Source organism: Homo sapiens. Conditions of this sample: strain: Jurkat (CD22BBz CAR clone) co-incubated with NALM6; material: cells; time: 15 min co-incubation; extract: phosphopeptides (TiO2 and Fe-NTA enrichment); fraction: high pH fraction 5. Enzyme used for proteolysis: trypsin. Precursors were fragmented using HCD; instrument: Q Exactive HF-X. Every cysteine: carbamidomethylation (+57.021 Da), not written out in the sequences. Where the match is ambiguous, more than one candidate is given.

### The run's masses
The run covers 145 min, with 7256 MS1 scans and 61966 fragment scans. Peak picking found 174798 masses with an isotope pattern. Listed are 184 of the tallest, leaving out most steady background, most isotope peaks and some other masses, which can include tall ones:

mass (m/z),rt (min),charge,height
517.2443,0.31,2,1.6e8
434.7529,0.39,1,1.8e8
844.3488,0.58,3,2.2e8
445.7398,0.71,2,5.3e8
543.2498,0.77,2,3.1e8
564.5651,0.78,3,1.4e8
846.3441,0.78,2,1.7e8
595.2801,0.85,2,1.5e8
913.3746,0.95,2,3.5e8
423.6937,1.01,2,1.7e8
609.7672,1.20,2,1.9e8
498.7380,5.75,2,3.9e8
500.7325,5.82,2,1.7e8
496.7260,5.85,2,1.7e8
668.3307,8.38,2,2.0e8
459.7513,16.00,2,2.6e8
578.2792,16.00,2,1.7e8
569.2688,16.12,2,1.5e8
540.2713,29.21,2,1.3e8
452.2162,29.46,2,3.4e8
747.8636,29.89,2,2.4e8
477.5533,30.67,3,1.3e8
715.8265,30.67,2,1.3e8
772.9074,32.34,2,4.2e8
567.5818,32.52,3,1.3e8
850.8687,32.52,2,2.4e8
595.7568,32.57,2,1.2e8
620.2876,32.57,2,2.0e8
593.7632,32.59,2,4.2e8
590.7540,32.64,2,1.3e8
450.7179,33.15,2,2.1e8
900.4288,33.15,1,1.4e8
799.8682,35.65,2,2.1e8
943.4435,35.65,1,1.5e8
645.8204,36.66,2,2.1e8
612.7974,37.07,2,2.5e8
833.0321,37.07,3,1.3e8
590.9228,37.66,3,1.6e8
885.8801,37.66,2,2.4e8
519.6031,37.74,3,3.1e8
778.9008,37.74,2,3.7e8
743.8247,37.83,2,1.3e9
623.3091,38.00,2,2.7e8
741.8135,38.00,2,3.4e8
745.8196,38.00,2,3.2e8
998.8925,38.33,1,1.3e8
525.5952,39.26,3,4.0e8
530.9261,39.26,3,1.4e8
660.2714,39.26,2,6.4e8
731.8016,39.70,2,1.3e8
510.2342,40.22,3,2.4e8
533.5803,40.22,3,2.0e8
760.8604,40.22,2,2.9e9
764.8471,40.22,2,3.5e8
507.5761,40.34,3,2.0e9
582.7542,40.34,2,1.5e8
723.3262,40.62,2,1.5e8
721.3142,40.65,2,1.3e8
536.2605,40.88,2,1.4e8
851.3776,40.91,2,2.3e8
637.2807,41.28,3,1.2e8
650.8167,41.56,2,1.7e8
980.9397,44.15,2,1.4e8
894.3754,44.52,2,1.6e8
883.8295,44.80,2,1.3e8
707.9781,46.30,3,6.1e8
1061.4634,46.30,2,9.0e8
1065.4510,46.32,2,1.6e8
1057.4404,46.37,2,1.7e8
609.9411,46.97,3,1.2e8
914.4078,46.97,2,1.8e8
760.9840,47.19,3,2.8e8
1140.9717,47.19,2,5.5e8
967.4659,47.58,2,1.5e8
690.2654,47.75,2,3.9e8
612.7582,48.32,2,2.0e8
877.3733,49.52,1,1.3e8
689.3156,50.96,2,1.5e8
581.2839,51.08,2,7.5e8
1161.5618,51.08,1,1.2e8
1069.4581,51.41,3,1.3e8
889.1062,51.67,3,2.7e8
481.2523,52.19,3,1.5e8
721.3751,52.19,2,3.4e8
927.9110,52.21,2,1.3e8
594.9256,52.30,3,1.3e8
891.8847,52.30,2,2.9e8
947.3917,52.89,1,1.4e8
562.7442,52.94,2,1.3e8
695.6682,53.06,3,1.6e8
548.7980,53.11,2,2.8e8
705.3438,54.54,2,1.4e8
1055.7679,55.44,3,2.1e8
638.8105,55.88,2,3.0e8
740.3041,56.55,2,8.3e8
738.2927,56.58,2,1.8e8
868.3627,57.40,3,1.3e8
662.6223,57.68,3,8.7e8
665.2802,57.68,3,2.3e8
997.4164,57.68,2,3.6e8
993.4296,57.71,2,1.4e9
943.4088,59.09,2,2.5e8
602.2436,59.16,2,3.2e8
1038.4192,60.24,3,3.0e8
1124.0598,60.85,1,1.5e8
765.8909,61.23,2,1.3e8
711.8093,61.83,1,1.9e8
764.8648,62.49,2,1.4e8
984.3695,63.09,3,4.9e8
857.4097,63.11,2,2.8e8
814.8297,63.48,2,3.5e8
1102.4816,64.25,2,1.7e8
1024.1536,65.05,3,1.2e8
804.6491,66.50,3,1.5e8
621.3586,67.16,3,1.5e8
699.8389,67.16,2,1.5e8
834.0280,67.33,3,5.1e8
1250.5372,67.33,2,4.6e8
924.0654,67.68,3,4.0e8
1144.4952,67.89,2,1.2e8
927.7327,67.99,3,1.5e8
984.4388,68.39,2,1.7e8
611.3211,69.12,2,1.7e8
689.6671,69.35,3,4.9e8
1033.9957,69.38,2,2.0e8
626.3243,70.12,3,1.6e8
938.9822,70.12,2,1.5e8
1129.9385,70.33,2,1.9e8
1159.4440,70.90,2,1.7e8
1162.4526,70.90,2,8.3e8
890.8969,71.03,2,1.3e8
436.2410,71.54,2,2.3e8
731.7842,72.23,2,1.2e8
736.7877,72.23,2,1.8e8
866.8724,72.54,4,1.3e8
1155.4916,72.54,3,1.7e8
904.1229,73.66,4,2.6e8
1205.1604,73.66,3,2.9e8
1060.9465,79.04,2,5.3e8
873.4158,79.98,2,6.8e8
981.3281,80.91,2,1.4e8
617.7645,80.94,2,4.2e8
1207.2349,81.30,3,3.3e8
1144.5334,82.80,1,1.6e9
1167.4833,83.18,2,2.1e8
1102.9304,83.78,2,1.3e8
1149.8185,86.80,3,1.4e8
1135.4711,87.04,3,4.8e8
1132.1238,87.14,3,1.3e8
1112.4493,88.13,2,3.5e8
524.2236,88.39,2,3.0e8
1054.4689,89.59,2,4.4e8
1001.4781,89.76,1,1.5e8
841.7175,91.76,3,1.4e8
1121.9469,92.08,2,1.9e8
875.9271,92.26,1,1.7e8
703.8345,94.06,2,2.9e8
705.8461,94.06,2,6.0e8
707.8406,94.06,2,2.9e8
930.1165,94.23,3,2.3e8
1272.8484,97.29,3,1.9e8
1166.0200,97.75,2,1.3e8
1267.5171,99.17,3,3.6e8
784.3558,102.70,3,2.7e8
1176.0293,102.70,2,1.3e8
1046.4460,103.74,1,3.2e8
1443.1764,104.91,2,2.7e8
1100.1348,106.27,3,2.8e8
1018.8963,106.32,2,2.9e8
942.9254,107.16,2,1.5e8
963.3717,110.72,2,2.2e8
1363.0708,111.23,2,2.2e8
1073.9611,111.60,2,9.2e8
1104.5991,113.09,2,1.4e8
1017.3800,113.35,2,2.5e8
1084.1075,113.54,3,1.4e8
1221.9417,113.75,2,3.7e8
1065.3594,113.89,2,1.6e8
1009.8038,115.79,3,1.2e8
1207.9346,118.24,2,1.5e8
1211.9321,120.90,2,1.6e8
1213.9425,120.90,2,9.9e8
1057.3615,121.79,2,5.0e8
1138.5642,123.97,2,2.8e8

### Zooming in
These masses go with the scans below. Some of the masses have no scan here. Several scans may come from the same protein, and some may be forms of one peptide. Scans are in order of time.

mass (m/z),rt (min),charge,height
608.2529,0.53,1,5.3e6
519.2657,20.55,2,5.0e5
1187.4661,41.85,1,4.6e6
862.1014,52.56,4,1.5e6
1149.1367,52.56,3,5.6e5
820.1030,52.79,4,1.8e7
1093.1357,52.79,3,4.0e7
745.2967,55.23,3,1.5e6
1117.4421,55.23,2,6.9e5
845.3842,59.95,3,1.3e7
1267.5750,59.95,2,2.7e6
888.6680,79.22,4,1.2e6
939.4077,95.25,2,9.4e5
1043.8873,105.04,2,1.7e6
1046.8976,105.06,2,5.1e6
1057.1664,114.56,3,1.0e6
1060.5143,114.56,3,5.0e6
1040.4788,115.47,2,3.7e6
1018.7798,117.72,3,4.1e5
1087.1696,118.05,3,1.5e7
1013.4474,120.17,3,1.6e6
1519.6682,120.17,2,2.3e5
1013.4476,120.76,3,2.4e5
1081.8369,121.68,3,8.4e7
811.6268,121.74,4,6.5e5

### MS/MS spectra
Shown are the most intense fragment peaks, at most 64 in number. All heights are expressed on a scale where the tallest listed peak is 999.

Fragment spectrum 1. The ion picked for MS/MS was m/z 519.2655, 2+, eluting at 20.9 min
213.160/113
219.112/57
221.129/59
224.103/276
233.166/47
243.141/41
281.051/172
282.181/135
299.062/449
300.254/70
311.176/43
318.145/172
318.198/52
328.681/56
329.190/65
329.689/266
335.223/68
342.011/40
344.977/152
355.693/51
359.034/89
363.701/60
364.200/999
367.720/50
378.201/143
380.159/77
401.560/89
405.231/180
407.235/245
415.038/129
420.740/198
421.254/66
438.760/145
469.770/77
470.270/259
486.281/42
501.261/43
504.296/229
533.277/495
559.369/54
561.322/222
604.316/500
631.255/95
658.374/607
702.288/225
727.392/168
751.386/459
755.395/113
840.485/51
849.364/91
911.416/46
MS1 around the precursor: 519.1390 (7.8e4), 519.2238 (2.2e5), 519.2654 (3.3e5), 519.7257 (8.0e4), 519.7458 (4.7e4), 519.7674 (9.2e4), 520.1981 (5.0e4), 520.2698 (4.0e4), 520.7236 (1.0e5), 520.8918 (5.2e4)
Match: VLS[+79.9663]PGVSHR[+6.0201] 99%
From: Mediator of DNA damage checkpoint protein 1 (MDC1, Q14676)
Peak assignments:
* 213.160 = b2
* 282.181 = b3-H3PO4
* 318.198 = y2
* 329.689 = y6^2+
* 364.200 = y7-H3PO4^2+
* 380.159 = b3
* 405.231 = y3
* 420.740 = y8-H3PO4^2+
* 504.296 = y4
* 561.322 = y5
* 658.374 = y6
* 727.392 = y7-H3PO4
* 840.485 = y8-H3PO4

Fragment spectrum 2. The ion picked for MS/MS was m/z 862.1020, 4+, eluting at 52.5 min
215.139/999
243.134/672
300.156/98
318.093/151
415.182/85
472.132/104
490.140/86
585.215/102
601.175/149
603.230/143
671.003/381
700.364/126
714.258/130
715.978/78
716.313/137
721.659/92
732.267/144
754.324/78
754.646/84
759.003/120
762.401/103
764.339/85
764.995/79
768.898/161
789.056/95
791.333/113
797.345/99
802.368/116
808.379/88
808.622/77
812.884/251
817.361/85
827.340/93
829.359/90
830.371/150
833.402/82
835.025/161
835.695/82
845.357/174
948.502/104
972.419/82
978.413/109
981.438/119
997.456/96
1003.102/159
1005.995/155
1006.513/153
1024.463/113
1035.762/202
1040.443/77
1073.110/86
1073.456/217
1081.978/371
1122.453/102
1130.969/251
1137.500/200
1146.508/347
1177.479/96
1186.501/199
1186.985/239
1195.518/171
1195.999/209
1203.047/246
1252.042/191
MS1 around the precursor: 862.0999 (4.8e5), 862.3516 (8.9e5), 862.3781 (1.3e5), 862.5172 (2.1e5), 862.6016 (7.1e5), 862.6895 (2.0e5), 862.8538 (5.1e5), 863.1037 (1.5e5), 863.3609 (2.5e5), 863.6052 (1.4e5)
Match: LEGDSDDLLEDS[+79.9663]DS[+79.9663]EEHSR[+6.0201]SDSVTGHTSQK[+4.0251] 85%
From: Dual E2 ubiquitin-conjugating enzyme/E3 ubiquitin-protein ligase BIRC6 (BIRC6, Q9NR09)
Peak assignments:
* 215.139 = a2
* 243.134 = b2
* 300.156 = b3
* 318.093 = internal DSD
* 415.182 = b4
* 700.364 = y13^2+
* 714.258 = b7-H2O
* 732.267 = b7
* 762.401 = y7
* 768.898 = y14^2+
* 817.361 = a8
* 827.340 = b8-H2O
* 833.402 = y15^2+
* 845.357 = b8
* 948.502 = y9
* 972.419 = y17-H2O^2+
* 981.438 = y17^2+
* 1073.456 = y19-H3PO4^2+
* 1122.453 = y19^2+
* 1130.969 = y20-H3PO4^2+
* 1252.042 = y22-H3PO4^2+

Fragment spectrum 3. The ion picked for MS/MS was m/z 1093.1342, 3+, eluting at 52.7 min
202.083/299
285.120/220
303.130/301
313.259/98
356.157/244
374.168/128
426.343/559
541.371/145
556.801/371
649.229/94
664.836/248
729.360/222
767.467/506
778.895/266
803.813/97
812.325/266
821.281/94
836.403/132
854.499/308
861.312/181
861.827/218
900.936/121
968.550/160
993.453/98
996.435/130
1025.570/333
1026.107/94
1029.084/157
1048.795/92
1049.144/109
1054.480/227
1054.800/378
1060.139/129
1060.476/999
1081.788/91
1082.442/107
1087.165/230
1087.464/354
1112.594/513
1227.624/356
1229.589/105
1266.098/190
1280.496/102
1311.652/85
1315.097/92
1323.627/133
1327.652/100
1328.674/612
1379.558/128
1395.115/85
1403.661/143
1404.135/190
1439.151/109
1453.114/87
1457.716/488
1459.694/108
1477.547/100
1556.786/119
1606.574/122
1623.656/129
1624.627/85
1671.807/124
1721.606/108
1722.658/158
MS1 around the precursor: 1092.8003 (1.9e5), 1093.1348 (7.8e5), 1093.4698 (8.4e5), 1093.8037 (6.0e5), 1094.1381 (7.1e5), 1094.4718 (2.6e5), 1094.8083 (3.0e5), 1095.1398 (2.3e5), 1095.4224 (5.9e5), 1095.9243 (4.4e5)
Match: SNTACDGDK[+4.0251]ES[+79.9663]EVEDVETDSGNSPEDLR[+6.0201]K[+4.0251] 99%
From: Mesoderm induction early response protein 3 (MIER3, Q7Z3K6)
Peak assignments:
* 202.083 = b2
* 285.120 = b3-H2O
* 303.130 = b3
* 313.259 = y2
* 356.157 = b4-H2O
* 374.168 = b4
* 426.343 = y3
* 541.371 = y4
* 556.801 = y10^2+
* 649.229 = b6
* 664.836 = y12^2+
* 729.360 = y13^2+
* 767.467 = y6
* 778.895 = y14^2+
* 812.325 = b15-H3PO4^2+
* 821.281 = b8
* 836.403 = y15^2+
* 854.499 = y7
* 861.312 = b15^2+
* 900.936 = y16^2+
* 968.550 = y8
* 1025.570 = y9
* 1026.107 = y27^3+
* 1060.476 = precursor-H3PO4^3+
* 1082.442 = b10
* 1087.464 = precursor-NH3^3+
* 1112.594 = y10
* 1227.624 = y11
* 1266.098 = y23-H3PO4^2+
* 1280.496 = b12-H3PO4
* 1311.652 = y12-NH3
* 1315.097 = y23^2+
* 1323.627 = y24-H3PO4^2+
* 1328.674 = y12
* 1379.558 = b13-H3PO4
* 1439.151 = y26-H3PO4^2+
* 1457.716 = y13
* 1477.547 = b13
* 1556.786 = y14
* 1606.574 = b14
* 1623.656 = b15-H3PO4
* 1671.807 = y15
* 1721.606 = b15

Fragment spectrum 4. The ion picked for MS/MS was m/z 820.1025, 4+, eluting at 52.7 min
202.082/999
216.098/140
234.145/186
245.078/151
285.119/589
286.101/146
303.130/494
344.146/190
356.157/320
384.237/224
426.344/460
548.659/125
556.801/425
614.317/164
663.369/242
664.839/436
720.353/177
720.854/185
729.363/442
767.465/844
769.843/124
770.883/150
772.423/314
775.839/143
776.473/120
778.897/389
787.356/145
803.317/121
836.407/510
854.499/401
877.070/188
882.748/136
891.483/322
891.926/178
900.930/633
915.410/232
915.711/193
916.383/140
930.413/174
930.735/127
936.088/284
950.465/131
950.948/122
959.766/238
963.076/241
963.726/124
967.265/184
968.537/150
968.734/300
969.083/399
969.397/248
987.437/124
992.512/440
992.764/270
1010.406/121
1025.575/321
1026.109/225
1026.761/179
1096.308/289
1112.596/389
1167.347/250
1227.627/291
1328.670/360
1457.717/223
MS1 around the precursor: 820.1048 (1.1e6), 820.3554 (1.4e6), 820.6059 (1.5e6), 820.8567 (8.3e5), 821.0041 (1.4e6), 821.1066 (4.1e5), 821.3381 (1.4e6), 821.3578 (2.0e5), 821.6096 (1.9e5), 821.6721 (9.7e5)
The same neutral mass as scan 3, in a different charge state and at about the same time. Shared peaks include scan 3's y12, y12^2+, y13, y13^2+, y14^2+, y15^2+, y16^2+ and y27^3+.
Match: SNTACDGDK[+4.0251]ES[+79.9663]EVEDVETDSGNSPEDLR[+6.0201]K[+4.0251] 98%
From: Mesoderm induction early response protein 3 (MIER3, Q7Z3K6)
Peak assignments:
* 202.082 = b2
* 216.098 = internal NT
* 245.078 = internal ED
* 285.119 = b3-H2O
* 286.101 = b3-NH3
* 303.130 = b3
* 344.146 = internal VED
* 356.157 = b4-H2O
* 384.237 = y6^2+
* 426.344 = y3
* 556.801 = y10^2+
* 614.317 = y11^2+
* 664.839 = y12^2+
* 720.353 = y13-H2O^2+
* 720.854 = y13-NH3^2+
* 729.363 = y13^2+
* 767.465 = y6
* 778.897 = y14^2+
* 836.407 = y15^2+
* 854.499 = y7
* 877.070 = y23^3+
* 891.926 = y16-H2O^2+
* 900.930 = y16^2+
* 915.410 = y24^3+
* 950.465 = y17^2+
* 968.537 = y8
* 1025.575 = y9
* 1026.109 = y27^3+
* 1112.596 = y10
* 1227.627 = y11
* 1328.670 = y12
* 1457.717 = y13

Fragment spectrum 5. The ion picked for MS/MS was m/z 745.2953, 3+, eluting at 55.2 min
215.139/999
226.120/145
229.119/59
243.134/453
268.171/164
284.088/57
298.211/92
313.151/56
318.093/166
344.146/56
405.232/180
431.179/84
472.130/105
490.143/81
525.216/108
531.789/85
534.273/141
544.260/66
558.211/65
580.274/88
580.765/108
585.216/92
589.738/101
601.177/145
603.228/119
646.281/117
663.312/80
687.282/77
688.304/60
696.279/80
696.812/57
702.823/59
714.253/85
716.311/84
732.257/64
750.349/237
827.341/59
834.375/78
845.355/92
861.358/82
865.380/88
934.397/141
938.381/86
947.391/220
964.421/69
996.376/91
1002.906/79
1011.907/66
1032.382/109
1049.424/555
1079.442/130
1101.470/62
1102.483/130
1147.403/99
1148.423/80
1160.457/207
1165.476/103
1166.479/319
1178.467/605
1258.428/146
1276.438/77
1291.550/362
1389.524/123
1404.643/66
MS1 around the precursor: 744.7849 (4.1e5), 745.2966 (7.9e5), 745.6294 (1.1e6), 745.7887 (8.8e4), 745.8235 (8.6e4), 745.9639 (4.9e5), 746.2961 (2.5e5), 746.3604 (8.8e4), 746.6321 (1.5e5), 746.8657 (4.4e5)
Relative to scan 2, the neutral mass is about 1211.51 Da lighter. The peaks in common include scan 2's b2, b7 and b8.
Match: LEGDSDDLLEDS[+79.9663]DSEEHSR[+6.0201] 98%
From: Dual E2 ubiquitin-conjugating enzyme/E3 ubiquitin-protein ligase BIRC6 (BIRC6, Q9NR09)
Peak assignments:
* 215.139 = a2
* 229.119 = internal DL
* 243.134 = b2
* 268.171 = y2
* 318.093 = internal DSD
* 344.146 = internal DDL
* 405.232 = y3
* 431.179 = internal SDDL
* 525.216 = y9-H3PO4^2+
* 534.273 = y4
* 589.738 = y10-H3PO4^2+
* 646.281 = y5-NH3
* 663.312 = y5
* 702.823 = y12-H3PO4^2+
* 714.253 = b7-H2O
* 732.257 = b7
* 750.349 = y6
* 827.341 = b8-H2O
* 845.355 = b8
* 861.358 = y15-H3PO4^2+
* 865.380 = y7
* 934.397 = y8-H3PO4
* 947.391 = y17-H3PO4^2+
* 996.376 = y17^2+
* 1011.907 = y18-H3PO4^2+
* 1032.382 = y8
* 1049.424 = y9-H3PO4
* 1147.403 = y9
* 1178.467 = y10-H3PO4
* 1258.428 = y10-H2O
* 1276.438 = y10
* 1291.550 = y11-H3PO4
* 1389.524 = y11
* 1404.643 = y12-H3PO4

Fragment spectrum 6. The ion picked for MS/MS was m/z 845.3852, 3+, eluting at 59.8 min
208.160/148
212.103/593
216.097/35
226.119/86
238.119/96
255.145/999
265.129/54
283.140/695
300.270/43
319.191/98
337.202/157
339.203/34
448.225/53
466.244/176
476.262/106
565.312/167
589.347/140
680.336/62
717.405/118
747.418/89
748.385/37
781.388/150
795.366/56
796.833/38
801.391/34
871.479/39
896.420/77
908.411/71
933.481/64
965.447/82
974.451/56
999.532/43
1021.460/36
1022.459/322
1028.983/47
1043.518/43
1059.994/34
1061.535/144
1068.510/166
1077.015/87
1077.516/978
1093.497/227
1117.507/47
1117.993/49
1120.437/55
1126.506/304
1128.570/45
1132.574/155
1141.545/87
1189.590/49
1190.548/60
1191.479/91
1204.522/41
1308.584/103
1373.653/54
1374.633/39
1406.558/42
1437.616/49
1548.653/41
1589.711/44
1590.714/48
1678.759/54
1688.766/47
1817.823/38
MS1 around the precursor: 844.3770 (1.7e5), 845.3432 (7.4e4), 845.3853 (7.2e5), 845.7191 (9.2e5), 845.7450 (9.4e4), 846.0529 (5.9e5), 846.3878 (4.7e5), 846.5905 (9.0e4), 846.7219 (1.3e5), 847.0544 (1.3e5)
Match: GPGAPGLAHLQESQAGS[+79.9663]DTDVEEGK[+4.0251] 99%
From: Mediator of DNA damage checkpoint protein 1 (MDC1, Q14676)
Peak assignments:
* 208.160 = y2
* 212.103 = b3
* 216.097 = internal SQ
* 226.119 = internal PGA
* 255.145 = a4
* 265.129 = b4-H2O
* 283.140 = b4
* 319.191 = y3-H2O
* 337.202 = y3
* 339.203 = internal APGL
* 466.244 = y4
* 476.262 = internal PGLAH
* 565.312 = y5
* 589.347 = internal PGLAHL
* 680.336 = y6
* 781.388 = y7
* 871.479 = b10
* 896.420 = y8
* 908.411 = y17-H3PO4^2+
* 965.447 = y9-H3PO4
* 999.532 = b11
* 1022.459 = y10-H3PO4
* 1028.983 = y20-H3PO4^2+
* 1077.516 = y21-H3PO4^2+
* 1093.497 = y11-H3PO4
* 1117.507 = y21-H2O^2+
* 1117.993 = y21-NH3^2+
* 1120.437 = y10
* 1126.506 = y21^2+
* 1128.570 = b12
* 1141.545 = y23-H3PO4^2+
* 1190.548 = y23^2+
* 1191.479 = y11
* 1308.584 = y13-H3PO4
* 1406.558 = y13
* 1437.616 = y14-H3PO4
* 1678.759 = y16-H3PO4

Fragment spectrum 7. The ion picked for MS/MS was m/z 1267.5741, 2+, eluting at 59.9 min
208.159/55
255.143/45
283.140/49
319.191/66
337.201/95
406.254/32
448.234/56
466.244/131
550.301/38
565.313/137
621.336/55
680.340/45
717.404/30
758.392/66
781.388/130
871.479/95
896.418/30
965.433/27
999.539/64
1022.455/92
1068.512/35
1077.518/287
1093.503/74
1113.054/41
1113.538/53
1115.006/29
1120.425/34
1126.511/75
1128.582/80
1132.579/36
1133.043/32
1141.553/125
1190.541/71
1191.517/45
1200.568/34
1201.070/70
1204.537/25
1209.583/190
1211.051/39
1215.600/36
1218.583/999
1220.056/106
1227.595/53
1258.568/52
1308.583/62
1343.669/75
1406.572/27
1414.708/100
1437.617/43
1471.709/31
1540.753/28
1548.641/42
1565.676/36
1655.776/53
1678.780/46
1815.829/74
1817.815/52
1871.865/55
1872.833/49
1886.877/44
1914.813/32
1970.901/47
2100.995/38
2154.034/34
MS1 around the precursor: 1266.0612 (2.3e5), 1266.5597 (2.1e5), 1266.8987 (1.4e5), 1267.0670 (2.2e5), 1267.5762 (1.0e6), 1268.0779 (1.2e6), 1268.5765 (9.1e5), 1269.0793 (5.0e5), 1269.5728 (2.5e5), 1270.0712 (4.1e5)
The same neutral mass as scan 6, in a different charge state and at about the same time. Recurring here: that scan's y5, y6, y7, y8, y10, y13, y21^2+ and y23^2+.
Match: GPGAPGLAHLQESQAGS[+79.9663]DTDVEEGK[+4.0251] 99%
From: Mediator of DNA damage checkpoint protein 1 (MDC1, Q14676)
Peak assignments:
* 208.159 = y2
* 255.143 = a4
* 283.140 = b4
* 319.191 = y3-H2O
* 337.201 = y3
* 448.234 = y4-H2O
* 466.244 = y4
* 550.301 = b7
* 565.313 = y5
* 621.336 = b8
* 680.340 = y6
* 758.392 = b9
* 781.388 = y7
* 871.479 = b10
* 896.418 = y8
* 965.433 = y9-H3PO4
* 999.539 = b11
* 1022.455 = y10-H3PO4
* 1077.518 = y21-H3PO4^2+
* 1093.503 = y11-H3PO4
* 1115.006 = b23-H3PO4^2+
* 1120.425 = y10
* 1126.511 = y21^2+
* 1128.582 = b12
* 1141.553 = y23-H3PO4^2+
* 1190.541 = y23^2+
* 1215.600 = b13
* 1218.583 = precursor-H3PO4^2+
* 1258.568 = precursor-H2O^2+
* 1308.583 = y13-H3PO4
* 1343.669 = b14
* 1406.572 = y13
* 1414.708 = b15
* 1437.617 = y14-H3PO4
* 1540.753 = b17-H3PO4
* 1565.676 = y15-H3PO4
* 1655.776 = b18-H3PO4
* 1678.780 = y16-H3PO4
* 1815.829 = y17-H3PO4
* 1871.865 = b20-H3PO4
* 1886.877 = y18-H3PO4
* 1970.901 = b21-H3PO4
* 2154.034 = y21-H3PO4

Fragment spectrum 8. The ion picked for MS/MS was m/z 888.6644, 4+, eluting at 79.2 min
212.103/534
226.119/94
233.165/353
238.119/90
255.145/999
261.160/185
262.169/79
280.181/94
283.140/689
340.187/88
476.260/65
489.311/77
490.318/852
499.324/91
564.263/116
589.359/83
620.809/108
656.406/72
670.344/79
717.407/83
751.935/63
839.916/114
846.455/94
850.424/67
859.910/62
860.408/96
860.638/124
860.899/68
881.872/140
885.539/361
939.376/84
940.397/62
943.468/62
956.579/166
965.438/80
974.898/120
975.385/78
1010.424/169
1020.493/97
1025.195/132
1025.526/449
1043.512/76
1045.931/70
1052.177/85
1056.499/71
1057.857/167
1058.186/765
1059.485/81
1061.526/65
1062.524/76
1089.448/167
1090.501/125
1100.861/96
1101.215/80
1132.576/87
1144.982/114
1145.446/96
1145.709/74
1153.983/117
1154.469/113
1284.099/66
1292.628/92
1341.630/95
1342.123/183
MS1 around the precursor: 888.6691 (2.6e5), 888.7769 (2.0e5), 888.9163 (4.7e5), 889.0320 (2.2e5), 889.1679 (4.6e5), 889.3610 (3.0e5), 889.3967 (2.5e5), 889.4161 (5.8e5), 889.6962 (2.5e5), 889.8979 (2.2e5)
Match: GPGAPGLAHLQES[+79.9663]QAGS[+79.9663]DTDVEEGK[+4.0251]APQAVPLEK[+4.0251] 25% or GPGAPGLAHLQESQAGS[+79.9663]DT[+79.9663]DVEEGK[+4.0251]APQAVPLEK[+4.0251] 25% or GPGAPGLAHLQES[+79.9663]QAGSDT[+79.9663]DVEEGK[+4.0251]APQAVPLEK[+4.0251] 10%
From: Mediator of DNA damage checkpoint protein 1 (MDC1, Q14676), if the peptide is right
Peak assignments (best match):
* 212.103 = b3
* 226.119 = internal PGA
* 255.145 = a4
* 262.169 = y2-H2O
* 280.181 = y2
* 283.140 = b4
* 340.187 = internal PLE
* 476.260 = internal PGLAH
* 490.318 = y4
* 751.935 = y14^2+
* 885.539 = y8
* 956.579 = y9
* 1020.493 = y19-H2O^2+
* 1056.499 = y20-NH3^2+
* 1090.501 = y30^3+
* 1145.709 = y11

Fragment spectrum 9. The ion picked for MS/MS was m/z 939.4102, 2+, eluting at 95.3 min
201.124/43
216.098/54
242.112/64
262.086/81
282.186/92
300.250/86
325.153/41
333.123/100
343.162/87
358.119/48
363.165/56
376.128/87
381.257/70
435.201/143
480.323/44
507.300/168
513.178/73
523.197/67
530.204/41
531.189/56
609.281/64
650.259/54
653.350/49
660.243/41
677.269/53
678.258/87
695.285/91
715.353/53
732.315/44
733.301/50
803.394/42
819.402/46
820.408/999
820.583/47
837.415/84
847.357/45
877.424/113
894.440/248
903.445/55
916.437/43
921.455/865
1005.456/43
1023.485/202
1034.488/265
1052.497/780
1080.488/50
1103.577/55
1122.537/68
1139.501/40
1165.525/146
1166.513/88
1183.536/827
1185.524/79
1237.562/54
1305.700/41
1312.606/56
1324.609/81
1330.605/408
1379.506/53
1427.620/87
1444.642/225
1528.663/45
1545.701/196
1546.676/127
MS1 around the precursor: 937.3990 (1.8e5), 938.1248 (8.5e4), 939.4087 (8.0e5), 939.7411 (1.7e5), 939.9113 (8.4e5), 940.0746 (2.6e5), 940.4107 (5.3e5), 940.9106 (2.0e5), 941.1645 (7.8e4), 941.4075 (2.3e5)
Match: TACTNFMMTPY[+79.9663]VVTR[+6.0201] 99%
From: Mitogen-activated protein kinase 9 (MAPK9, P45984)
Peak assignments:
* 201.124 = internal VT
* 216.098 = internal TN
* 262.086 = internal CT
* 282.186 = y2
* 333.123 = b3
* 358.119 = internal CTN-H2O
* 363.165 = internal TNF
* 376.128 = internal CTN
* 381.257 = y3
* 480.323 = y4
* 523.197 = internal CTNF
* 530.204 = b5-H2O
* 531.189 = b5-NH3
* 677.269 = b6-H2O
* 678.258 = b6-NH3
* 695.285 = b6
* 820.408 = y6
* 903.445 = y7-H2O
* 921.455 = y7
* 1034.488 = y8-H2O
* 1052.497 = y8
* 1165.525 = y9-H2O
* 1166.513 = y9-NH3
* 1183.536 = y9
* 1312.606 = y10-H2O
* 1330.605 = y10
* 1427.620 = y11-NH3
* 1444.642 = y11
* 1528.663 = y12-NH3
* 1545.701 = y12

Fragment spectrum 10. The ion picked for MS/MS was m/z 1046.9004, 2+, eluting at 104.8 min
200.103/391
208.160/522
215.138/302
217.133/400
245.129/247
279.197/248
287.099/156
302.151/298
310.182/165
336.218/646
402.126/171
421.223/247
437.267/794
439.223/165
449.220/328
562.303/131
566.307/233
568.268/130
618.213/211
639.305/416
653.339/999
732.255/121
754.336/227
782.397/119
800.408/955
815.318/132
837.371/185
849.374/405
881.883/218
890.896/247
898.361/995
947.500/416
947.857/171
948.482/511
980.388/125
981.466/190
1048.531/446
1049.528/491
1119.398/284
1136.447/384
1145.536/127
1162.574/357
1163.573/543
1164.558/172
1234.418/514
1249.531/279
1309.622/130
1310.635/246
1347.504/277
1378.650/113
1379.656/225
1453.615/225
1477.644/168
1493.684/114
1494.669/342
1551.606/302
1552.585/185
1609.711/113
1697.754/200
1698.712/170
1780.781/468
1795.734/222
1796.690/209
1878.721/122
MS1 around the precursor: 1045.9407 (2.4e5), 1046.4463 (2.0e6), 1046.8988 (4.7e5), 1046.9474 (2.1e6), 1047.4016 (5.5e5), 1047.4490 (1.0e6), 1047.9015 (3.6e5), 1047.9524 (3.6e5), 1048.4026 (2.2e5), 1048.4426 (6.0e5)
Match: AQPFGFIDS[+79.9663]DT[+79.9663]DAEEER[+6.0201] 99%
From: Mediator of DNA damage checkpoint protein 1 (MDC1, Q14676)
Peak assignments:
* 200.103 = b2
* 302.151 = internal PFG
* 310.182 = y2
* 439.223 = y3
* 449.220 = internal PFGF
* 562.303 = internal PFGFI
* 568.268 = y4
* 639.305 = y5
* 754.336 = y6
* 837.371 = y7-H3PO4
* 898.361 = y15-H3PO4^2+
* 1119.398 = y9-H3PO4
* 1234.418 = y10-H3PO4
* 1347.504 = y11-H3PO4
* 1551.606 = y13-H3PO4

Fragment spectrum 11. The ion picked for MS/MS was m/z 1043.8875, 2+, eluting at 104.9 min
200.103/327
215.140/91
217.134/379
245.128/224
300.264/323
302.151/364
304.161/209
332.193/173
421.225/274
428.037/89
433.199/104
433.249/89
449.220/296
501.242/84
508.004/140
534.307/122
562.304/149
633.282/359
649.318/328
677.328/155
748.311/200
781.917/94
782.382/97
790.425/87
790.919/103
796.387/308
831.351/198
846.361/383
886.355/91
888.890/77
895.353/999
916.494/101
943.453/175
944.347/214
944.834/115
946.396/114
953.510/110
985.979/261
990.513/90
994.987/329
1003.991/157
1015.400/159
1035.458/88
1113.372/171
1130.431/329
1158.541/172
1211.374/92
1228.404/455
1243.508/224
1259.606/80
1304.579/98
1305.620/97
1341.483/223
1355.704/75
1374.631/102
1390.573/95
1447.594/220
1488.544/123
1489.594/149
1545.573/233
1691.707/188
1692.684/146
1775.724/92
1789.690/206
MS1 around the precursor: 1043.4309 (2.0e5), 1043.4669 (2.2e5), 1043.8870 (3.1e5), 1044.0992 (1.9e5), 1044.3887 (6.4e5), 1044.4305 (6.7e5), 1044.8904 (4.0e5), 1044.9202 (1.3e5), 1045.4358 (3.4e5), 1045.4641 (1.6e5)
Against scan 10, this peptide measures about 6.03 Da lighter. Shared peaks include that scan's b2. Moved by the same mass: that scan's y2 to 304.161, y3 to 433.199, y5 to 633.282, y6 to 748.311.
Match: AQPFGFIDS[+79.9663]DT[+79.9663]DAEEER 99%
From: Mediator of DNA damage checkpoint protein 1 (MDC1, Q14676)
Peak assignments:
* 200.103 = b2
* 302.151 = internal PFG
* 304.161 = y2
* 433.199 = y3
* 449.220 = internal PFGF
* 501.242 = b5
* 562.304 = internal PFGFI
* 633.282 = y5
* 677.328 = internal PFGFID
* 748.311 = y6
* 831.351 = y7-H3PO4
* 895.353 = y15-H3PO4^2+
* 944.347 = y15^2+
* 1113.372 = y9-H3PO4
* 1211.374 = y9
* 1228.404 = y10-H3PO4
* 1341.483 = y11-H3PO4
* 1488.544 = y12-H3PO4
* 1545.573 = y13-H3PO4
* 1789.690 = y15-H3PO4

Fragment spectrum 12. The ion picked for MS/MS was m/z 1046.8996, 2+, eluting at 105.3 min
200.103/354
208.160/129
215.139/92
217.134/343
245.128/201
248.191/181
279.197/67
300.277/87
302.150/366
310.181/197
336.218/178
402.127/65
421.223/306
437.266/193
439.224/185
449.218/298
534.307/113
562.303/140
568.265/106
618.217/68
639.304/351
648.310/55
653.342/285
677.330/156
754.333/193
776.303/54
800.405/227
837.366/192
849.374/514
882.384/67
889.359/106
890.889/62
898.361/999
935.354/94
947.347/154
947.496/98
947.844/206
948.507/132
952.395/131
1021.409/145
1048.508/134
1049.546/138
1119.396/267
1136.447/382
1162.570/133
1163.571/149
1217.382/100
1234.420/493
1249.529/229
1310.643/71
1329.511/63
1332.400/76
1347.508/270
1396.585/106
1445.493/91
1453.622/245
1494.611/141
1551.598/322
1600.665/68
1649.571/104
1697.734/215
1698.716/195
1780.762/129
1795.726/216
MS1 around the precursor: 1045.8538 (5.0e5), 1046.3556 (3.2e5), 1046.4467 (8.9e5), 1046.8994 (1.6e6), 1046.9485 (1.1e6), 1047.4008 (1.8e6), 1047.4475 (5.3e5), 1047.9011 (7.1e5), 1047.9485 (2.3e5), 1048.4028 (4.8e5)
Same precursor as scan 10 and at about the same time. Shared peaks include that scan's b2, y2, y3, y4, y5 and y6.
Match: AQPFGFIDS[+79.9663]DT[+79.9663]DAEEER[+6.0201] 99%
From: Mediator of DNA damage checkpoint protein 1 (MDC1, Q14676)
Peak assignments:
* 200.103 = b2
* 217.134 = internal PF-CO
* 245.128 = internal PF
* 302.150 = internal PFG
* 310.181 = y2
* 439.224 = y3
* 449.218 = internal PFGF
* 562.303 = internal PFGFI
* 568.265 = y4
* 639.304 = y5
* 648.310 = b6
* 677.330 = internal PFGFID
* 754.333 = y6
* 776.303 = y13-H3PO4^2+
* 837.366 = y7-H3PO4
* 898.361 = y15-H3PO4^2+
* 935.354 = y7
* 947.347 = y15^2+
* 947.844 = y15^2+ isotope
* 952.395 = y8-H3PO4
* 1119.396 = y9-H3PO4
* 1217.382 = y9
* 1234.420 = y10-H3PO4
* 1332.400 = y10
* 1347.508 = y11-H3PO4
* 1445.493 = y11
* 1551.598 = y13-H3PO4
* 1649.571 = y13
* 1795.726 = y15-H3PO4

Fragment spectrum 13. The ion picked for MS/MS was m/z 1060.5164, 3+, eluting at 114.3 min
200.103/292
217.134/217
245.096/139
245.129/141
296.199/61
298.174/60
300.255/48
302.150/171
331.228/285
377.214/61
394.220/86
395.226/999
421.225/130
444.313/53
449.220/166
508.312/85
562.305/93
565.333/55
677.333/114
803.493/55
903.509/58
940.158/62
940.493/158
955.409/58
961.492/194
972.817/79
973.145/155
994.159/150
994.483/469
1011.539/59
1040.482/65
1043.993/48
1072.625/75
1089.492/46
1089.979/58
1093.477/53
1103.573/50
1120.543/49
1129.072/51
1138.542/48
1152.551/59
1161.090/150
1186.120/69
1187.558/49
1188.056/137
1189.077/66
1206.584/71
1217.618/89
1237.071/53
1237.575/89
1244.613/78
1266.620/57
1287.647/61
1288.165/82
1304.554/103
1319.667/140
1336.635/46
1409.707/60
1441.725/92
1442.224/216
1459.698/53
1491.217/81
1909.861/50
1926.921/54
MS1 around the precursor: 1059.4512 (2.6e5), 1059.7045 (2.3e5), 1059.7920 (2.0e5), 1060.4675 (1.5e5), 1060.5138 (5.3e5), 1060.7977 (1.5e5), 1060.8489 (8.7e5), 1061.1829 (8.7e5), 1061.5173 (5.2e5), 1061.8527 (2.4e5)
Match: AQPFGFIDS[+79.9663]DTDAEEER[+6.0201]IPATPVVIPM[+15.9949]K[+4.0251] 85%
From: Mediator of DNA damage checkpoint protein 1 (MDC1, Q14676)
Peak assignments:
* 200.103 = b2
* 296.199 = internal PVV
* 298.174 = y2
* 302.150 = internal PFG
* 331.228 = y3-CH4SO
* 377.214 = y3-H2O
* 395.226 = y3
* 444.313 = y4-CH4SO
* 449.220 = internal PFGF
* 508.312 = y4
* 562.305 = internal PFGFI
* 565.333 = internal PATPVV
* 677.333 = internal PFGFID
* 803.493 = y7
* 903.509 = y16^2+
* 1011.539 = y18^2+
* 1072.625 = y10
* 1089.492 = b20-H3PO4^2+
* 1103.573 = y20-H3PO4^2+
* 1152.551 = y20^2+
* 1161.090 = y21-H3PO4^2+
* 1217.618 = y22-H3PO4^2+
* 1266.620 = y22^2+
* 1287.647 = b24-H3PO4^2+
* 1319.667 = y24-H3PO4^2+
* 1336.635 = b24^2+
* 1441.725 = y26-H3PO4^2+
* 1442.224 = y26-H3PO4^2+ isotope

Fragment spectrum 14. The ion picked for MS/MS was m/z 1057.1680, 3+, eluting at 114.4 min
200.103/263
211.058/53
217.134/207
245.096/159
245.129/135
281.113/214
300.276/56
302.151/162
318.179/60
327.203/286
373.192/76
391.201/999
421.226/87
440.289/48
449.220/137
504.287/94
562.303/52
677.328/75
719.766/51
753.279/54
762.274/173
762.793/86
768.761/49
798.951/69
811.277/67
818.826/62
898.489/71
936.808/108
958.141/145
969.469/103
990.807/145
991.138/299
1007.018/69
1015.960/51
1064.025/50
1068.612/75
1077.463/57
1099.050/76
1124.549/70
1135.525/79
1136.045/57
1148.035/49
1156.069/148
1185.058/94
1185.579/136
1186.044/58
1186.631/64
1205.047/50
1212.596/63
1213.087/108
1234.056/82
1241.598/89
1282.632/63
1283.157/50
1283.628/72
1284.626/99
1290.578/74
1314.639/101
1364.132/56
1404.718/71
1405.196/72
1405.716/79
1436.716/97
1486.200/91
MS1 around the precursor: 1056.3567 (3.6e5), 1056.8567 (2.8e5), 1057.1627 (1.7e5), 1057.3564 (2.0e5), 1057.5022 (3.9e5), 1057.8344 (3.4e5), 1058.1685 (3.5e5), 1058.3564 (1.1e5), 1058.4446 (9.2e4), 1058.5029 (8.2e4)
Match: AQPFGFIDS[+79.9663]DTDAEEERIPATPVVIPM[+15.9949]K 80% or AQPFGFIDSDT[+79.9663]DAEEERIPATPVVIPM[+15.9949]K 10%
From: Mediator of DNA damage checkpoint protein 1 (MDC1, Q14676)
Peak assignments (best match):
* 200.103 = b2
* 302.151 = internal PFG
* 318.179 = internal GFI
* 327.203 = y3-CH4SO
* 373.192 = y3-H2O
* 391.201 = y3
* 440.289 = y4-CH4SO
* 449.220 = internal PFGF
* 504.287 = y4
* 562.303 = internal PFGFI
* 677.328 = internal PFGFID
* 898.489 = y16^2+
* 990.807 = y26^3+
* 991.138 = y26^3+ isotope
* 1064.025 = y19^2+
* 1068.612 = y10
* 1156.069 = y21-H3PO4^2+
* 1205.047 = y21^2+
* 1212.596 = y22-H3PO4^2+
* 1284.626 = b24-H3PO4^2+
* 1314.639 = y24-H3PO4^2+
* 1436.716 = y26-H3PO4^2+

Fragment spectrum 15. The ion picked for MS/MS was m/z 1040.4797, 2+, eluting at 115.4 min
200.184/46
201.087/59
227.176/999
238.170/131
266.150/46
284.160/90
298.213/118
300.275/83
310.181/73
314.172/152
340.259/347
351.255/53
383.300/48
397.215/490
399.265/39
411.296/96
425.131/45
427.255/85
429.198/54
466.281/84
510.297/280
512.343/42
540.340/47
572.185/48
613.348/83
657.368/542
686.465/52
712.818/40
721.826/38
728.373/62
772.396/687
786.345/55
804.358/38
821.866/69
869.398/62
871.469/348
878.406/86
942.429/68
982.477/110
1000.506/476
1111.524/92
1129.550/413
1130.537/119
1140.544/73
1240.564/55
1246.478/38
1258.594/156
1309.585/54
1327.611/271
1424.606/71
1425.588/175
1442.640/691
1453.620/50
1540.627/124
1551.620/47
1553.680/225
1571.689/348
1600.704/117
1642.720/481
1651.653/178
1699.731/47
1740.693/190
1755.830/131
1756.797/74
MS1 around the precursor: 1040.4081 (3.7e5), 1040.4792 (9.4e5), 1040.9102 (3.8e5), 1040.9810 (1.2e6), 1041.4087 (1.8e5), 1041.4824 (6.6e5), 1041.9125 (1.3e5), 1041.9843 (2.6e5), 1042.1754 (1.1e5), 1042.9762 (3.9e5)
Match: LLLAEDS[+79.9663]EEEVDFLSER[+6.0201] 99%
From: Mediator of DNA damage checkpoint protein 1 (MDC1, Q14676)
Peak assignments:
* 201.087 = internal AE
* 227.176 = b2
* 298.213 = internal LLA
* 310.181 = y2
* 314.172 = internal LAE
* 340.259 = b3
* 383.300 = a4
* 397.215 = y3
* 411.296 = b4
* 427.255 = internal LLAE
* 429.198 = internal LAED
* 510.297 = y4
* 512.343 = a5
* 540.340 = b5
* 657.368 = y5
* 721.826 = y12-H3PO4^2+
* 772.396 = y6
* 786.345 = y13-H3PO4^2+
* 804.358 = b7-H2O
* 821.866 = y14-H3PO4^2+
* 871.469 = y7
* 878.406 = y15-H3PO4^2+
* 982.477 = b9-H3PO4
* 1000.506 = y8
* 1111.524 = b10-H3PO4
* 1129.550 = y9
* 1258.594 = y10
* 1327.611 = y11-H3PO4
* 1425.588 = y11
* 1442.640 = y12-H3PO4
* 1540.627 = y12
* 1571.689 = y13-H3PO4
* 1642.720 = y14-H3PO4
* 1651.653 = y13-H2O
* 1740.693 = y14

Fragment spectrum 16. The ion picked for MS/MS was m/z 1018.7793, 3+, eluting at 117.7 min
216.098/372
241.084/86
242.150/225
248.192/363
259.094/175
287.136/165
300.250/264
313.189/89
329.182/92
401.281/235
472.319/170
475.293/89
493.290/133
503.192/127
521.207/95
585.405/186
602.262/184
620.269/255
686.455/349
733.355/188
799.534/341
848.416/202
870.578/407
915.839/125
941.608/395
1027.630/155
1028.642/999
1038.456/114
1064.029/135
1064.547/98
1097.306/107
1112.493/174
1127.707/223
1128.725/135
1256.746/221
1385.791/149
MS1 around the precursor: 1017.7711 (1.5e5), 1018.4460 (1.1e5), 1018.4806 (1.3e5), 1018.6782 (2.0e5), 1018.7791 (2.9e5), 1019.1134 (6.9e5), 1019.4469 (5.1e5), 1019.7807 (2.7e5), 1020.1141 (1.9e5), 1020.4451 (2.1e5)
Match: SQASM[+15.9949]VINS[+79.9663]DT[+79.9663]DDEEEVSAALTLAHLK[+4.0251] 99%
From: Mediator of DNA damage checkpoint protein 1 (MDC1, Q14676)
Peak assignments:
* 216.098 = b2
* 241.084 = internal EE-H2O
* 259.094 = internal EE
* 287.136 = b3
* 329.182 = internal VSAA
* 401.281 = y3
* 472.319 = y4
* 503.192 = b5-H2O
* 521.207 = b5
* 585.405 = y5
* 602.262 = b6-H2O
* 620.269 = b6
* 686.455 = y6
* 733.355 = b7
* 799.534 = y7
* 870.578 = y8
* 941.608 = y9
* 1028.642 = y10
* 1112.493 = y20-H3PO4^2+
* 1127.707 = y11
* 1256.746 = y12
* 1385.791 = y13

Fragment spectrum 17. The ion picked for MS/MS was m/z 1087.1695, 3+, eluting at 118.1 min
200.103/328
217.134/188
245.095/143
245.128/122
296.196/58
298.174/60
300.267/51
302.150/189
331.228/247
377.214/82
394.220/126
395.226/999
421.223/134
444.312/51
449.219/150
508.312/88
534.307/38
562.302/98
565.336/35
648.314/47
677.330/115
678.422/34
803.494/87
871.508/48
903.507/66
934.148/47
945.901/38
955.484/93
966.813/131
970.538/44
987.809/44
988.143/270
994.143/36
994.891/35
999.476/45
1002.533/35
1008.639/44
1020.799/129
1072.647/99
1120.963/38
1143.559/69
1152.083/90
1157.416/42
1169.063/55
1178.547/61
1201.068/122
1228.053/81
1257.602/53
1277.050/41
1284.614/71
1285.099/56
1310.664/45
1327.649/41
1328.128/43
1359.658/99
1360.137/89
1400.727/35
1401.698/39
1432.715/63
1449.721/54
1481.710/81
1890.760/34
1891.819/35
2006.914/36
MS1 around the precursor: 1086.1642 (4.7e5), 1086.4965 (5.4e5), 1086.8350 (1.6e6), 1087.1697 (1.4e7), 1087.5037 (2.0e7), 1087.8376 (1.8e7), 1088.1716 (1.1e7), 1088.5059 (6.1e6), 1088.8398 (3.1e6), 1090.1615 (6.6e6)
Relative to scan 13, the neutral mass is about 79.96 Da heavier. Shared peaks include scan 13's b2, y2, y3, y4, y7, y10 and y16^2+.
Match: AQPFGFIDS[+79.9663]DT[+79.9663]DAEEER[+6.0201]IPATPVVIPM[+15.9949]K[+4.0251] 85%
From: Mediator of DNA damage checkpoint protein 1 (MDC1, Q14676)
Peak assignments:
* 200.103 = b2
* 296.196 = internal PVV
* 298.174 = y2
* 302.150 = internal PFG
* 331.228 = y3-CH4SO
* 377.214 = y3-H2O
* 395.226 = y3
* 444.312 = y4-CH4SO
* 449.219 = internal PFGF
* 508.312 = y4
* 562.302 = internal PFGFI
* 565.336 = internal PATPVV
* 648.314 = b6
* 677.330 = internal PFGFID
* 803.494 = y7
* 871.508 = y16-CH4SO^2+
* 903.507 = y16^2+
* 1002.533 = y18-H3PO4^2+
* 1008.639 = y10-CH4SO
* 1020.799 = y26^3+
* 1072.647 = y10
* 1143.559 = y20-H3PO4^2+
* 1201.068 = y21-H3PO4^2+
* 1257.602 = y22-H3PO4^2+
* 1359.658 = y24-H3PO4^2+
* 1481.710 = y26-H3PO4^2+

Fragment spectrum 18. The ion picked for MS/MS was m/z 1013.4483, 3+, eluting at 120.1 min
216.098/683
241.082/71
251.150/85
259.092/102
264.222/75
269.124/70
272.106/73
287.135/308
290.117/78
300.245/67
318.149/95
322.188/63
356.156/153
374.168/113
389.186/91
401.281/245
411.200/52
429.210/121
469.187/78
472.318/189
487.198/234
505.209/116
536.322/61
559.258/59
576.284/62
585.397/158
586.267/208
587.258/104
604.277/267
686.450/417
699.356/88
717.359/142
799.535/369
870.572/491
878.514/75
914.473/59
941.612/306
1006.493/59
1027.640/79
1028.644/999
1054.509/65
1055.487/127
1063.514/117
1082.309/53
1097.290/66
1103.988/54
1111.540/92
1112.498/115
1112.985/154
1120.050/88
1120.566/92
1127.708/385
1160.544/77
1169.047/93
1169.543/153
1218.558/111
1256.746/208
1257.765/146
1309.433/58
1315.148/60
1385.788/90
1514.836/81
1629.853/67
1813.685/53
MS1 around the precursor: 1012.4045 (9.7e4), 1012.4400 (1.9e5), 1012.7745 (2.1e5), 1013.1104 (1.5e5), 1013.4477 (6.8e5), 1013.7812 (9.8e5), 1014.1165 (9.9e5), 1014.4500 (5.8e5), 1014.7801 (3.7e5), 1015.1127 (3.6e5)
Compared with scan 16, the neutral mass is about 15.99 Da lighter. The peaks in common include scan 16's y6, y7, y8, y9, y10, y11, y12 and y13. Moved by the same mass: scan 16's b5 to 505.209, b6 to 604.277, b7 to 717.359.
Match: SQASMVINS[+79.9663]DT[+79.9663]DDEEEVSAALTLAHLK[+4.0251] 99%
From: Mediator of DNA damage checkpoint protein 1 (MDC1, Q14676)
Peak assignments:
* 216.098 = b2
* 241.082 = internal EE-H2O
* 251.150 = internal HL
* 259.092 = internal EE
* 264.222 = y2
* 269.124 = b3-H2O
* 272.106 = internal ASM-H2O
* 287.135 = b3
* 290.117 = internal ASM
* 318.149 = internal SMV
* 322.188 = internal LAH
* 356.156 = b4-H2O
* 374.168 = b4
* 389.186 = internal ASMV
* 401.281 = y3
* 472.318 = y4
* 487.198 = b5-H2O
* 505.209 = b5
* 576.284 = a6
* 585.397 = y5
* 586.267 = b6-H2O
* 604.277 = b6
* 686.450 = y6
* 699.356 = b7-H2O
* 717.359 = b7
* 799.535 = y7
* 870.572 = y8
* 914.473 = y17-H3PO4^2+
* 941.612 = y9
* 1028.644 = y10
* 1055.487 = y19-H3PO4^2+
* 1112.498 = y20-H3PO4^2+
* 1127.708 = y11
* 1169.047 = y21-H3PO4^2+
* 1169.543 = y21-H3PO4^2+ isotope
* 1256.746 = y12
* 1385.788 = y13
* 1514.836 = y14
* 1629.853 = y15

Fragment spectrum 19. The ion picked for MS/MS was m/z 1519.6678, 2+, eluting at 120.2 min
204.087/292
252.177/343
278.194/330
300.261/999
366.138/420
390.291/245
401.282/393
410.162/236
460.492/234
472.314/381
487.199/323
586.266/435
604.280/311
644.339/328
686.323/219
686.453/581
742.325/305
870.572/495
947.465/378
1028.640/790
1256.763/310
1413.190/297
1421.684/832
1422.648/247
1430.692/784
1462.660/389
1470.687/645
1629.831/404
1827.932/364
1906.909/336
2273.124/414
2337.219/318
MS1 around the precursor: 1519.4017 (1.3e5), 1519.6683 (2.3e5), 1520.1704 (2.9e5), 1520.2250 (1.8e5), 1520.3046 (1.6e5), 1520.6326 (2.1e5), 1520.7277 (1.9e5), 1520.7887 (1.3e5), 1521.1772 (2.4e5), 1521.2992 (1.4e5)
Match: SQASMVINS[+79.9663]DT[+79.9663]DDEEEVSAALTLAHLK[+4.0251] 40% or S[+79.9663]QASMVINSDT[+79.9663]DDEEEVSAALTLAHLK[+4.0251] 30% or S[+79.9663]QASMVINS[+79.9663]DTDDEEEVSAALTLAHLK[+4.0251] 10% or SQAS[+79.9663]MVINSDT[+79.9663]DDEEEVSAALTLAHLK[+4.0251] 5%
From: Mediator of DNA damage checkpoint protein 1 (MDC1, Q14676)
Peak assignments (best match):
* 401.282 = y3
* 472.314 = y4
* 487.199 = b5-H2O
* 586.266 = b6-H2O
* 604.280 = b6
* 686.453 = y6
* 870.572 = y8
* 1028.640 = y10
* 1256.763 = y12
* 1470.687 = precursor-H3PO4^2+
* 1629.831 = y15
* 1827.932 = y17-H3PO4

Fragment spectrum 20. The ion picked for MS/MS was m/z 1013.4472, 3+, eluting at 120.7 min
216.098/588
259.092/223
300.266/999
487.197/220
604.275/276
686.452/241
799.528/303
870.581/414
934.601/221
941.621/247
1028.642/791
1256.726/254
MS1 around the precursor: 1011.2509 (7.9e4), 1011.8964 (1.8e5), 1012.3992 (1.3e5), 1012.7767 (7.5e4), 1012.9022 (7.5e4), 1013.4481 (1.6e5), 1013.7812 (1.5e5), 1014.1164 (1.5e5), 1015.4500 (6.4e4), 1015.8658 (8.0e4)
Same precursor as scan 18. Shared peaks include scan 18's b2, b6, y6, y7, y8, y9, y10 and y12.
Match: SQASMVINS[+79.9663]DT[+79.9663]DDEEEVSAALTLAHLK[+4.0251] 60% or SQAS[+79.9663]MVINS[+79.9663]DTDDEEEVSAALTLAHLK[+4.0251] 20% or SQAS[+79.9663]MVINSDT[+79.9663]DDEEEVSAALTLAHLK[+4.0251] 10%
From: Mediator of DNA damage checkpoint protein 1 (MDC1, Q14676)
Peak assignments (best match):
* 216.098 = b2
* 259.092 = internal EE
* 487.197 = b5-H2O
* 604.275 = b6
* 686.452 = y6
* 799.528 = y7
* 870.581 = y8
* 941.621 = y9
* 1028.642 = y10
* 1256.726 = y12

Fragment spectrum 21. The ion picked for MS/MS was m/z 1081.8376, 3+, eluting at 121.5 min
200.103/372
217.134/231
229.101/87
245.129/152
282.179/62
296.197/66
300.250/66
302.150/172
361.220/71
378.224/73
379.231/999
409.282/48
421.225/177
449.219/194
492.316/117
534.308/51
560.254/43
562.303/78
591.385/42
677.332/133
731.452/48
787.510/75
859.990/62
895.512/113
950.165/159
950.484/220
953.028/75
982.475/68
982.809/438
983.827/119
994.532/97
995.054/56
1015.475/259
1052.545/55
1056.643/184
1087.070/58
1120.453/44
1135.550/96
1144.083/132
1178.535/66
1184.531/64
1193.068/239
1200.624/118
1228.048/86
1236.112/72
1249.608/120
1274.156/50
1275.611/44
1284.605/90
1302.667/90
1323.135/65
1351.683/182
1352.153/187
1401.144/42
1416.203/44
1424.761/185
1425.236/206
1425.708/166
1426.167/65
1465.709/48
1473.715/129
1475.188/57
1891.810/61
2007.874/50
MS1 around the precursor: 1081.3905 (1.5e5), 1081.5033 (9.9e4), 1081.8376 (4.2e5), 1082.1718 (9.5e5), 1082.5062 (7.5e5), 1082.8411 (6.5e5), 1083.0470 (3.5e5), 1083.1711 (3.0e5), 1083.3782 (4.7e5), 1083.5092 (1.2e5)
Against scan 17, this peptide measures about 16.00 Da lighter. Shared peaks include that scan's b2. Moved by the same mass: that scan's y2 to 282.179, y3 to 379.231, y4 to 492.316, y7 to 787.510, y10 to 1056.643.
Match: AQPFGFIDS[+79.9663]DT[+79.9663]DAEEER[+6.0201]IPATPVVIPMK[+4.0251] 99%
From: Mediator of DNA damage checkpoint protein 1 (MDC1, Q14676)
Peak assignments:
* 200.103 = b2
* 282.179 = y2
* 296.197 = y5^2+
* 302.150 = internal PFG
* 361.220 = y3-H2O
* 379.231 = y3
* 409.282 = internal PVVI
* 449.219 = internal PFGF
* 492.316 = y4
* 562.303 = internal PFGFI
* 591.385 = y5
* 677.332 = internal PFGFID
* 787.510 = y7
* 859.990 = y15^2+
* 895.512 = y16^2+
* 953.028 = y17^2+
* 994.532 = y18-H3PO4^2+
* 1015.475 = y26^3+
* 1056.643 = y10
* 1135.550 = y20-H3PO4^2+
* 1184.531 = y20^2+
* 1193.068 = y21-H3PO4^2+
* 1249.608 = y22-H3PO4^2+
* 1323.135 = y23-H3PO4^2+
* 1473.715 = y26-H3PO4^2+

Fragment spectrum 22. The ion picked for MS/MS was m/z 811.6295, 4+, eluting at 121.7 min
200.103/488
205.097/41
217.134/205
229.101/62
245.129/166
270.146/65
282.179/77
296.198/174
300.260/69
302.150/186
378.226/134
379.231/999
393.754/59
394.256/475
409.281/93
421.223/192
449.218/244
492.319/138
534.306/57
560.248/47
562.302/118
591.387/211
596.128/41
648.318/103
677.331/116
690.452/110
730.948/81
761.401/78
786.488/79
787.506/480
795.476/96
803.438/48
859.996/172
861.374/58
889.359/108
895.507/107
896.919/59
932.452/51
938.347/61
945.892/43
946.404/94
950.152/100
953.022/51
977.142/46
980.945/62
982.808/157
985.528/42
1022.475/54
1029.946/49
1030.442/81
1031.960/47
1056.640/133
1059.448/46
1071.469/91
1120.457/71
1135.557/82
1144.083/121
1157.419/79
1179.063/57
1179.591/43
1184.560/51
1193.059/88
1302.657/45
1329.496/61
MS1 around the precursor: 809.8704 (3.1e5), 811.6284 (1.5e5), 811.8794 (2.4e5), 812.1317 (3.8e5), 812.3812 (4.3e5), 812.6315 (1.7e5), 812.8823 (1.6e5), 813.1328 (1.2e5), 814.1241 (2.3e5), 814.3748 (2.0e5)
The same neutral mass as scan 21, at another charge and at about the same time. Shared peaks include scan 21's y4, y5, y5^2+, y7, y10, y15^2+, y16^2+ and y17^2+.
Match: AQPFGFIDS[+79.9663]DT[+79.9663]DAEEER[+6.0201]IPATPVVIPMK[+4.0251] 99%
From: Mediator of DNA damage checkpoint protein 1 (MDC1, Q14676)
Peak assignments:
* 200.103 = b2
* 205.097 = internal FG
* 217.134 = internal PF-CO
* 229.101 = internal PM
* 245.129 = internal PF
* 270.146 = internal PAT
* 282.179 = y2
* 296.198 = y5^2+
* 302.150 = internal PFG
* 379.231 = y3
* 394.256 = y7^2+
* 409.281 = internal PVVI
* 449.218 = internal PFGF
* 492.319 = y4
* 562.302 = internal PFGFI
* 591.387 = y5
* 648.318 = b6
* 677.331 = internal PFGFID
* 690.452 = y6
* 730.948 = y13^2+
* 761.401 = b7
* 787.506 = y7
* 795.476 = y14^2+
* 859.996 = y15^2+
* 895.507 = y16^2+
* 953.022 = y17^2+
* 1056.640 = y10
* 1135.557 = y20-H3PO4^2+
* 1184.560 = y20^2+
* 1193.059 = y21-H3PO4^2+

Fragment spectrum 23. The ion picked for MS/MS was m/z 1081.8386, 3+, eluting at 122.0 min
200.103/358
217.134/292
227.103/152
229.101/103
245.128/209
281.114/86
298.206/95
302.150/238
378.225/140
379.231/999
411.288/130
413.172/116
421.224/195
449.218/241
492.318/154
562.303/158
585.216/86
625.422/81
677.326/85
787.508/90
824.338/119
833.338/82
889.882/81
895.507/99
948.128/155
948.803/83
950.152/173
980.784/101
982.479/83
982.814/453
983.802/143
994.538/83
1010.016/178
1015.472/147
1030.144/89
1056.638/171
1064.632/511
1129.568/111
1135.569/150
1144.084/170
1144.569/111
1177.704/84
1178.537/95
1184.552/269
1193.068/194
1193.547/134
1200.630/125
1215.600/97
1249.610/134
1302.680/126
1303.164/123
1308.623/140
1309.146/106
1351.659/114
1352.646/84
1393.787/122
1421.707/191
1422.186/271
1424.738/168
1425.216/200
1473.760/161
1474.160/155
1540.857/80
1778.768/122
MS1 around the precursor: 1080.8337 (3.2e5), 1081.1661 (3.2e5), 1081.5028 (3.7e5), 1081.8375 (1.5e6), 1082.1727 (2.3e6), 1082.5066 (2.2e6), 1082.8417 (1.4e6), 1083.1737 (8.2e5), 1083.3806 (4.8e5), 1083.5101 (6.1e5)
Same precursor as scan 21 and at about the same time. The peaks in common include that scan's b2, y3, y4, y7, y10, y16^2+, y20^2+ and y26^3+.
Match: AQPFGFIDS[+79.9663]DT[+79.9663]DAEEER[+6.0201]IPATPVVIPMK[+4.0251] 80% or AQPFGFIDS[+79.9663]DTDAEEER[+6.0201]IPAT[+79.9663]PVVIPMK[+4.0251] 10%
From: Mediator of DNA damage checkpoint protein 1 (MDC1, Q14676)
Peak assignments (best match):
* 200.103 = b2
* 302.150 = internal PFG
* 379.231 = y3
* 449.218 = internal PFGF
* 492.318 = y4
* 562.303 = internal PFGFI
* 677.326 = internal PFGFID
* 787.508 = y7
* 895.507 = y16^2+
* 994.538 = y18-H3PO4^2+
* 1015.472 = y26^3+
* 1056.638 = y10
* 1135.569 = y20-H3PO4^2+
* 1184.552 = y20^2+
* 1193.068 = y21-H3PO4^2+
* 1249.610 = y22-H3PO4^2+
* 1351.659 = y24-H3PO4^2+
* 1425.216 = y25-H3PO4^2+
* 1474.160 = y25^2+

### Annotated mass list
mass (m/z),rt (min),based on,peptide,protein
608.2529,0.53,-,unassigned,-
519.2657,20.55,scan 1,VLS[+79.9663]PGVSHR[+6.0201],MDC1
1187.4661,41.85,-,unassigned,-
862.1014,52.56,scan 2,LEGDSDDLLEDS[+79.9663]DS[+79.9663]EEHSR[+6.0201]SDSVTGHTSQK[+4.0251],BIRC6
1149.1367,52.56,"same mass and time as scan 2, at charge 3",LEGDSDDLLEDS[+79.9663]DS[+79.9663]EEHSR[+6.0201]SDSVTGHTSQK[+4.0251],BIRC6
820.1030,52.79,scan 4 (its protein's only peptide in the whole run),SNTACDGDK[+4.0251]ES[+79.9663]EVEDVETDSGNSPEDLR[+6.0201]K[+4.0251],MIER3 (rests on one peptide)
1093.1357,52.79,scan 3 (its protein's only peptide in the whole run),SNTACDGDK[+4.0251]ES[+79.9663]EVEDVETDSGNSPEDLR[+6.0201]K[+4.0251],MIER3 (rests on one peptide)
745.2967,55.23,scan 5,LEGDSDDLLEDS[+79.9663]DSEEHSR[+6.0201],BIRC6
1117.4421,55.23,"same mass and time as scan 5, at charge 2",LEGDSDDLLEDS[+79.9663]DSEEHSR[+6.0201],BIRC6
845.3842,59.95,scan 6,GPGAPGLAHLQESQAGS[+79.9663]DTDVEEGK[+4.0251],MDC1
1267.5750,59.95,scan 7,GPGAPGLAHLQESQAGS[+79.9663]DTDVEEGK[+4.0251],MDC1
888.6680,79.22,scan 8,GPGAPGLAHLQES[+79.9663]QAGS[+79.9663]DTDVEEGK[+4.0251]APQAVPLEK[+4.0251] (only a guess),"MDC1, if the peptide is right"
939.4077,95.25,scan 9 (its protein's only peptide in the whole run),TACTNFMMTPY[+79.9663]VVTR[+6.0201],MAPK9 (rests on one peptide)
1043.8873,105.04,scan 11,AQPFGFIDS[+79.9663]DT[+79.9663]DAEEER,MDC1
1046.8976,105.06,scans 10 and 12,AQPFGFIDS[+79.9663]DT[+79.9663]DAEEER[+6.0201],MDC1
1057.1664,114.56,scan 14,AQPFGFIDS[+79.9663]DTDAEEERIPATPVVIPM[+15.9949]K (site uncertain),MDC1
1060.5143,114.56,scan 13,AQPFGFIDS[+79.9663]DTDAEEER[+6.0201]IPATPVVIPM[+15.9949]K[+4.0251],MDC1
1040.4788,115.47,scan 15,LLLAEDS[+79.9663]EEEVDFLSER[+6.0201],MDC1
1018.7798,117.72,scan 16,SQASM[+15.9949]VINS[+79.9663]DT[+79.9663]DDEEEVSAALTLAHLK[+4.0251],MDC1
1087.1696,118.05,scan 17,AQPFGFIDS[+79.9663]DT[+79.9663]DAEEER[+6.0201]IPATPVVIPM[+15.9949]K[+4.0251],MDC1
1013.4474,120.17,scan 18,SQASMVINS[+79.9663]DT[+79.9663]DDEEEVSAALTLAHLK[+4.0251],MDC1
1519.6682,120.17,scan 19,SQASMVINS[+79.9663]DT[+79.9663]DDEEEVSAALTLAHLK[+4.0251] (site uncertain),MDC1
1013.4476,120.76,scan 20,SQASMVINS[+79.9663]DT[+79.9663]DDEEEVSAALTLAHLK[+4.0251] (site uncertain),MDC1
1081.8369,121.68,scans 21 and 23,AQPFGFIDS[+79.9663]DT[+79.9663]DAEEER[+6.0201]IPATPVVIPMK[+4.0251],MDC1
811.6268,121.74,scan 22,AQPFGFIDS[+79.9663]DT[+79.9663]DAEEER[+6.0201]IPATPVVIPMK[+4.0251],MDC1

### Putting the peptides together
- Scans 1, 6, 7, 10, 11, 12, 13, 14, 15, 16, 17, 18, 19, 20, 21, 22 and 23: 6 peptides of Mediator of DNA damage checkpoint protein 1 (MDC1, Q14676). These scans cover residues 106-114, 162-178, 321-348, 360-384 and 394-420 of its 2089 residues. Scan 8 may belong here too.
- Scans 2 and 5: 2 peptides of Dual E2 ubiquitin-conjugating enzyme/E3 ubiquitin-protein ligase BIRC6 (BIRC6, Q9NR09). These scans cover residues 469-498 of its 4857 residues.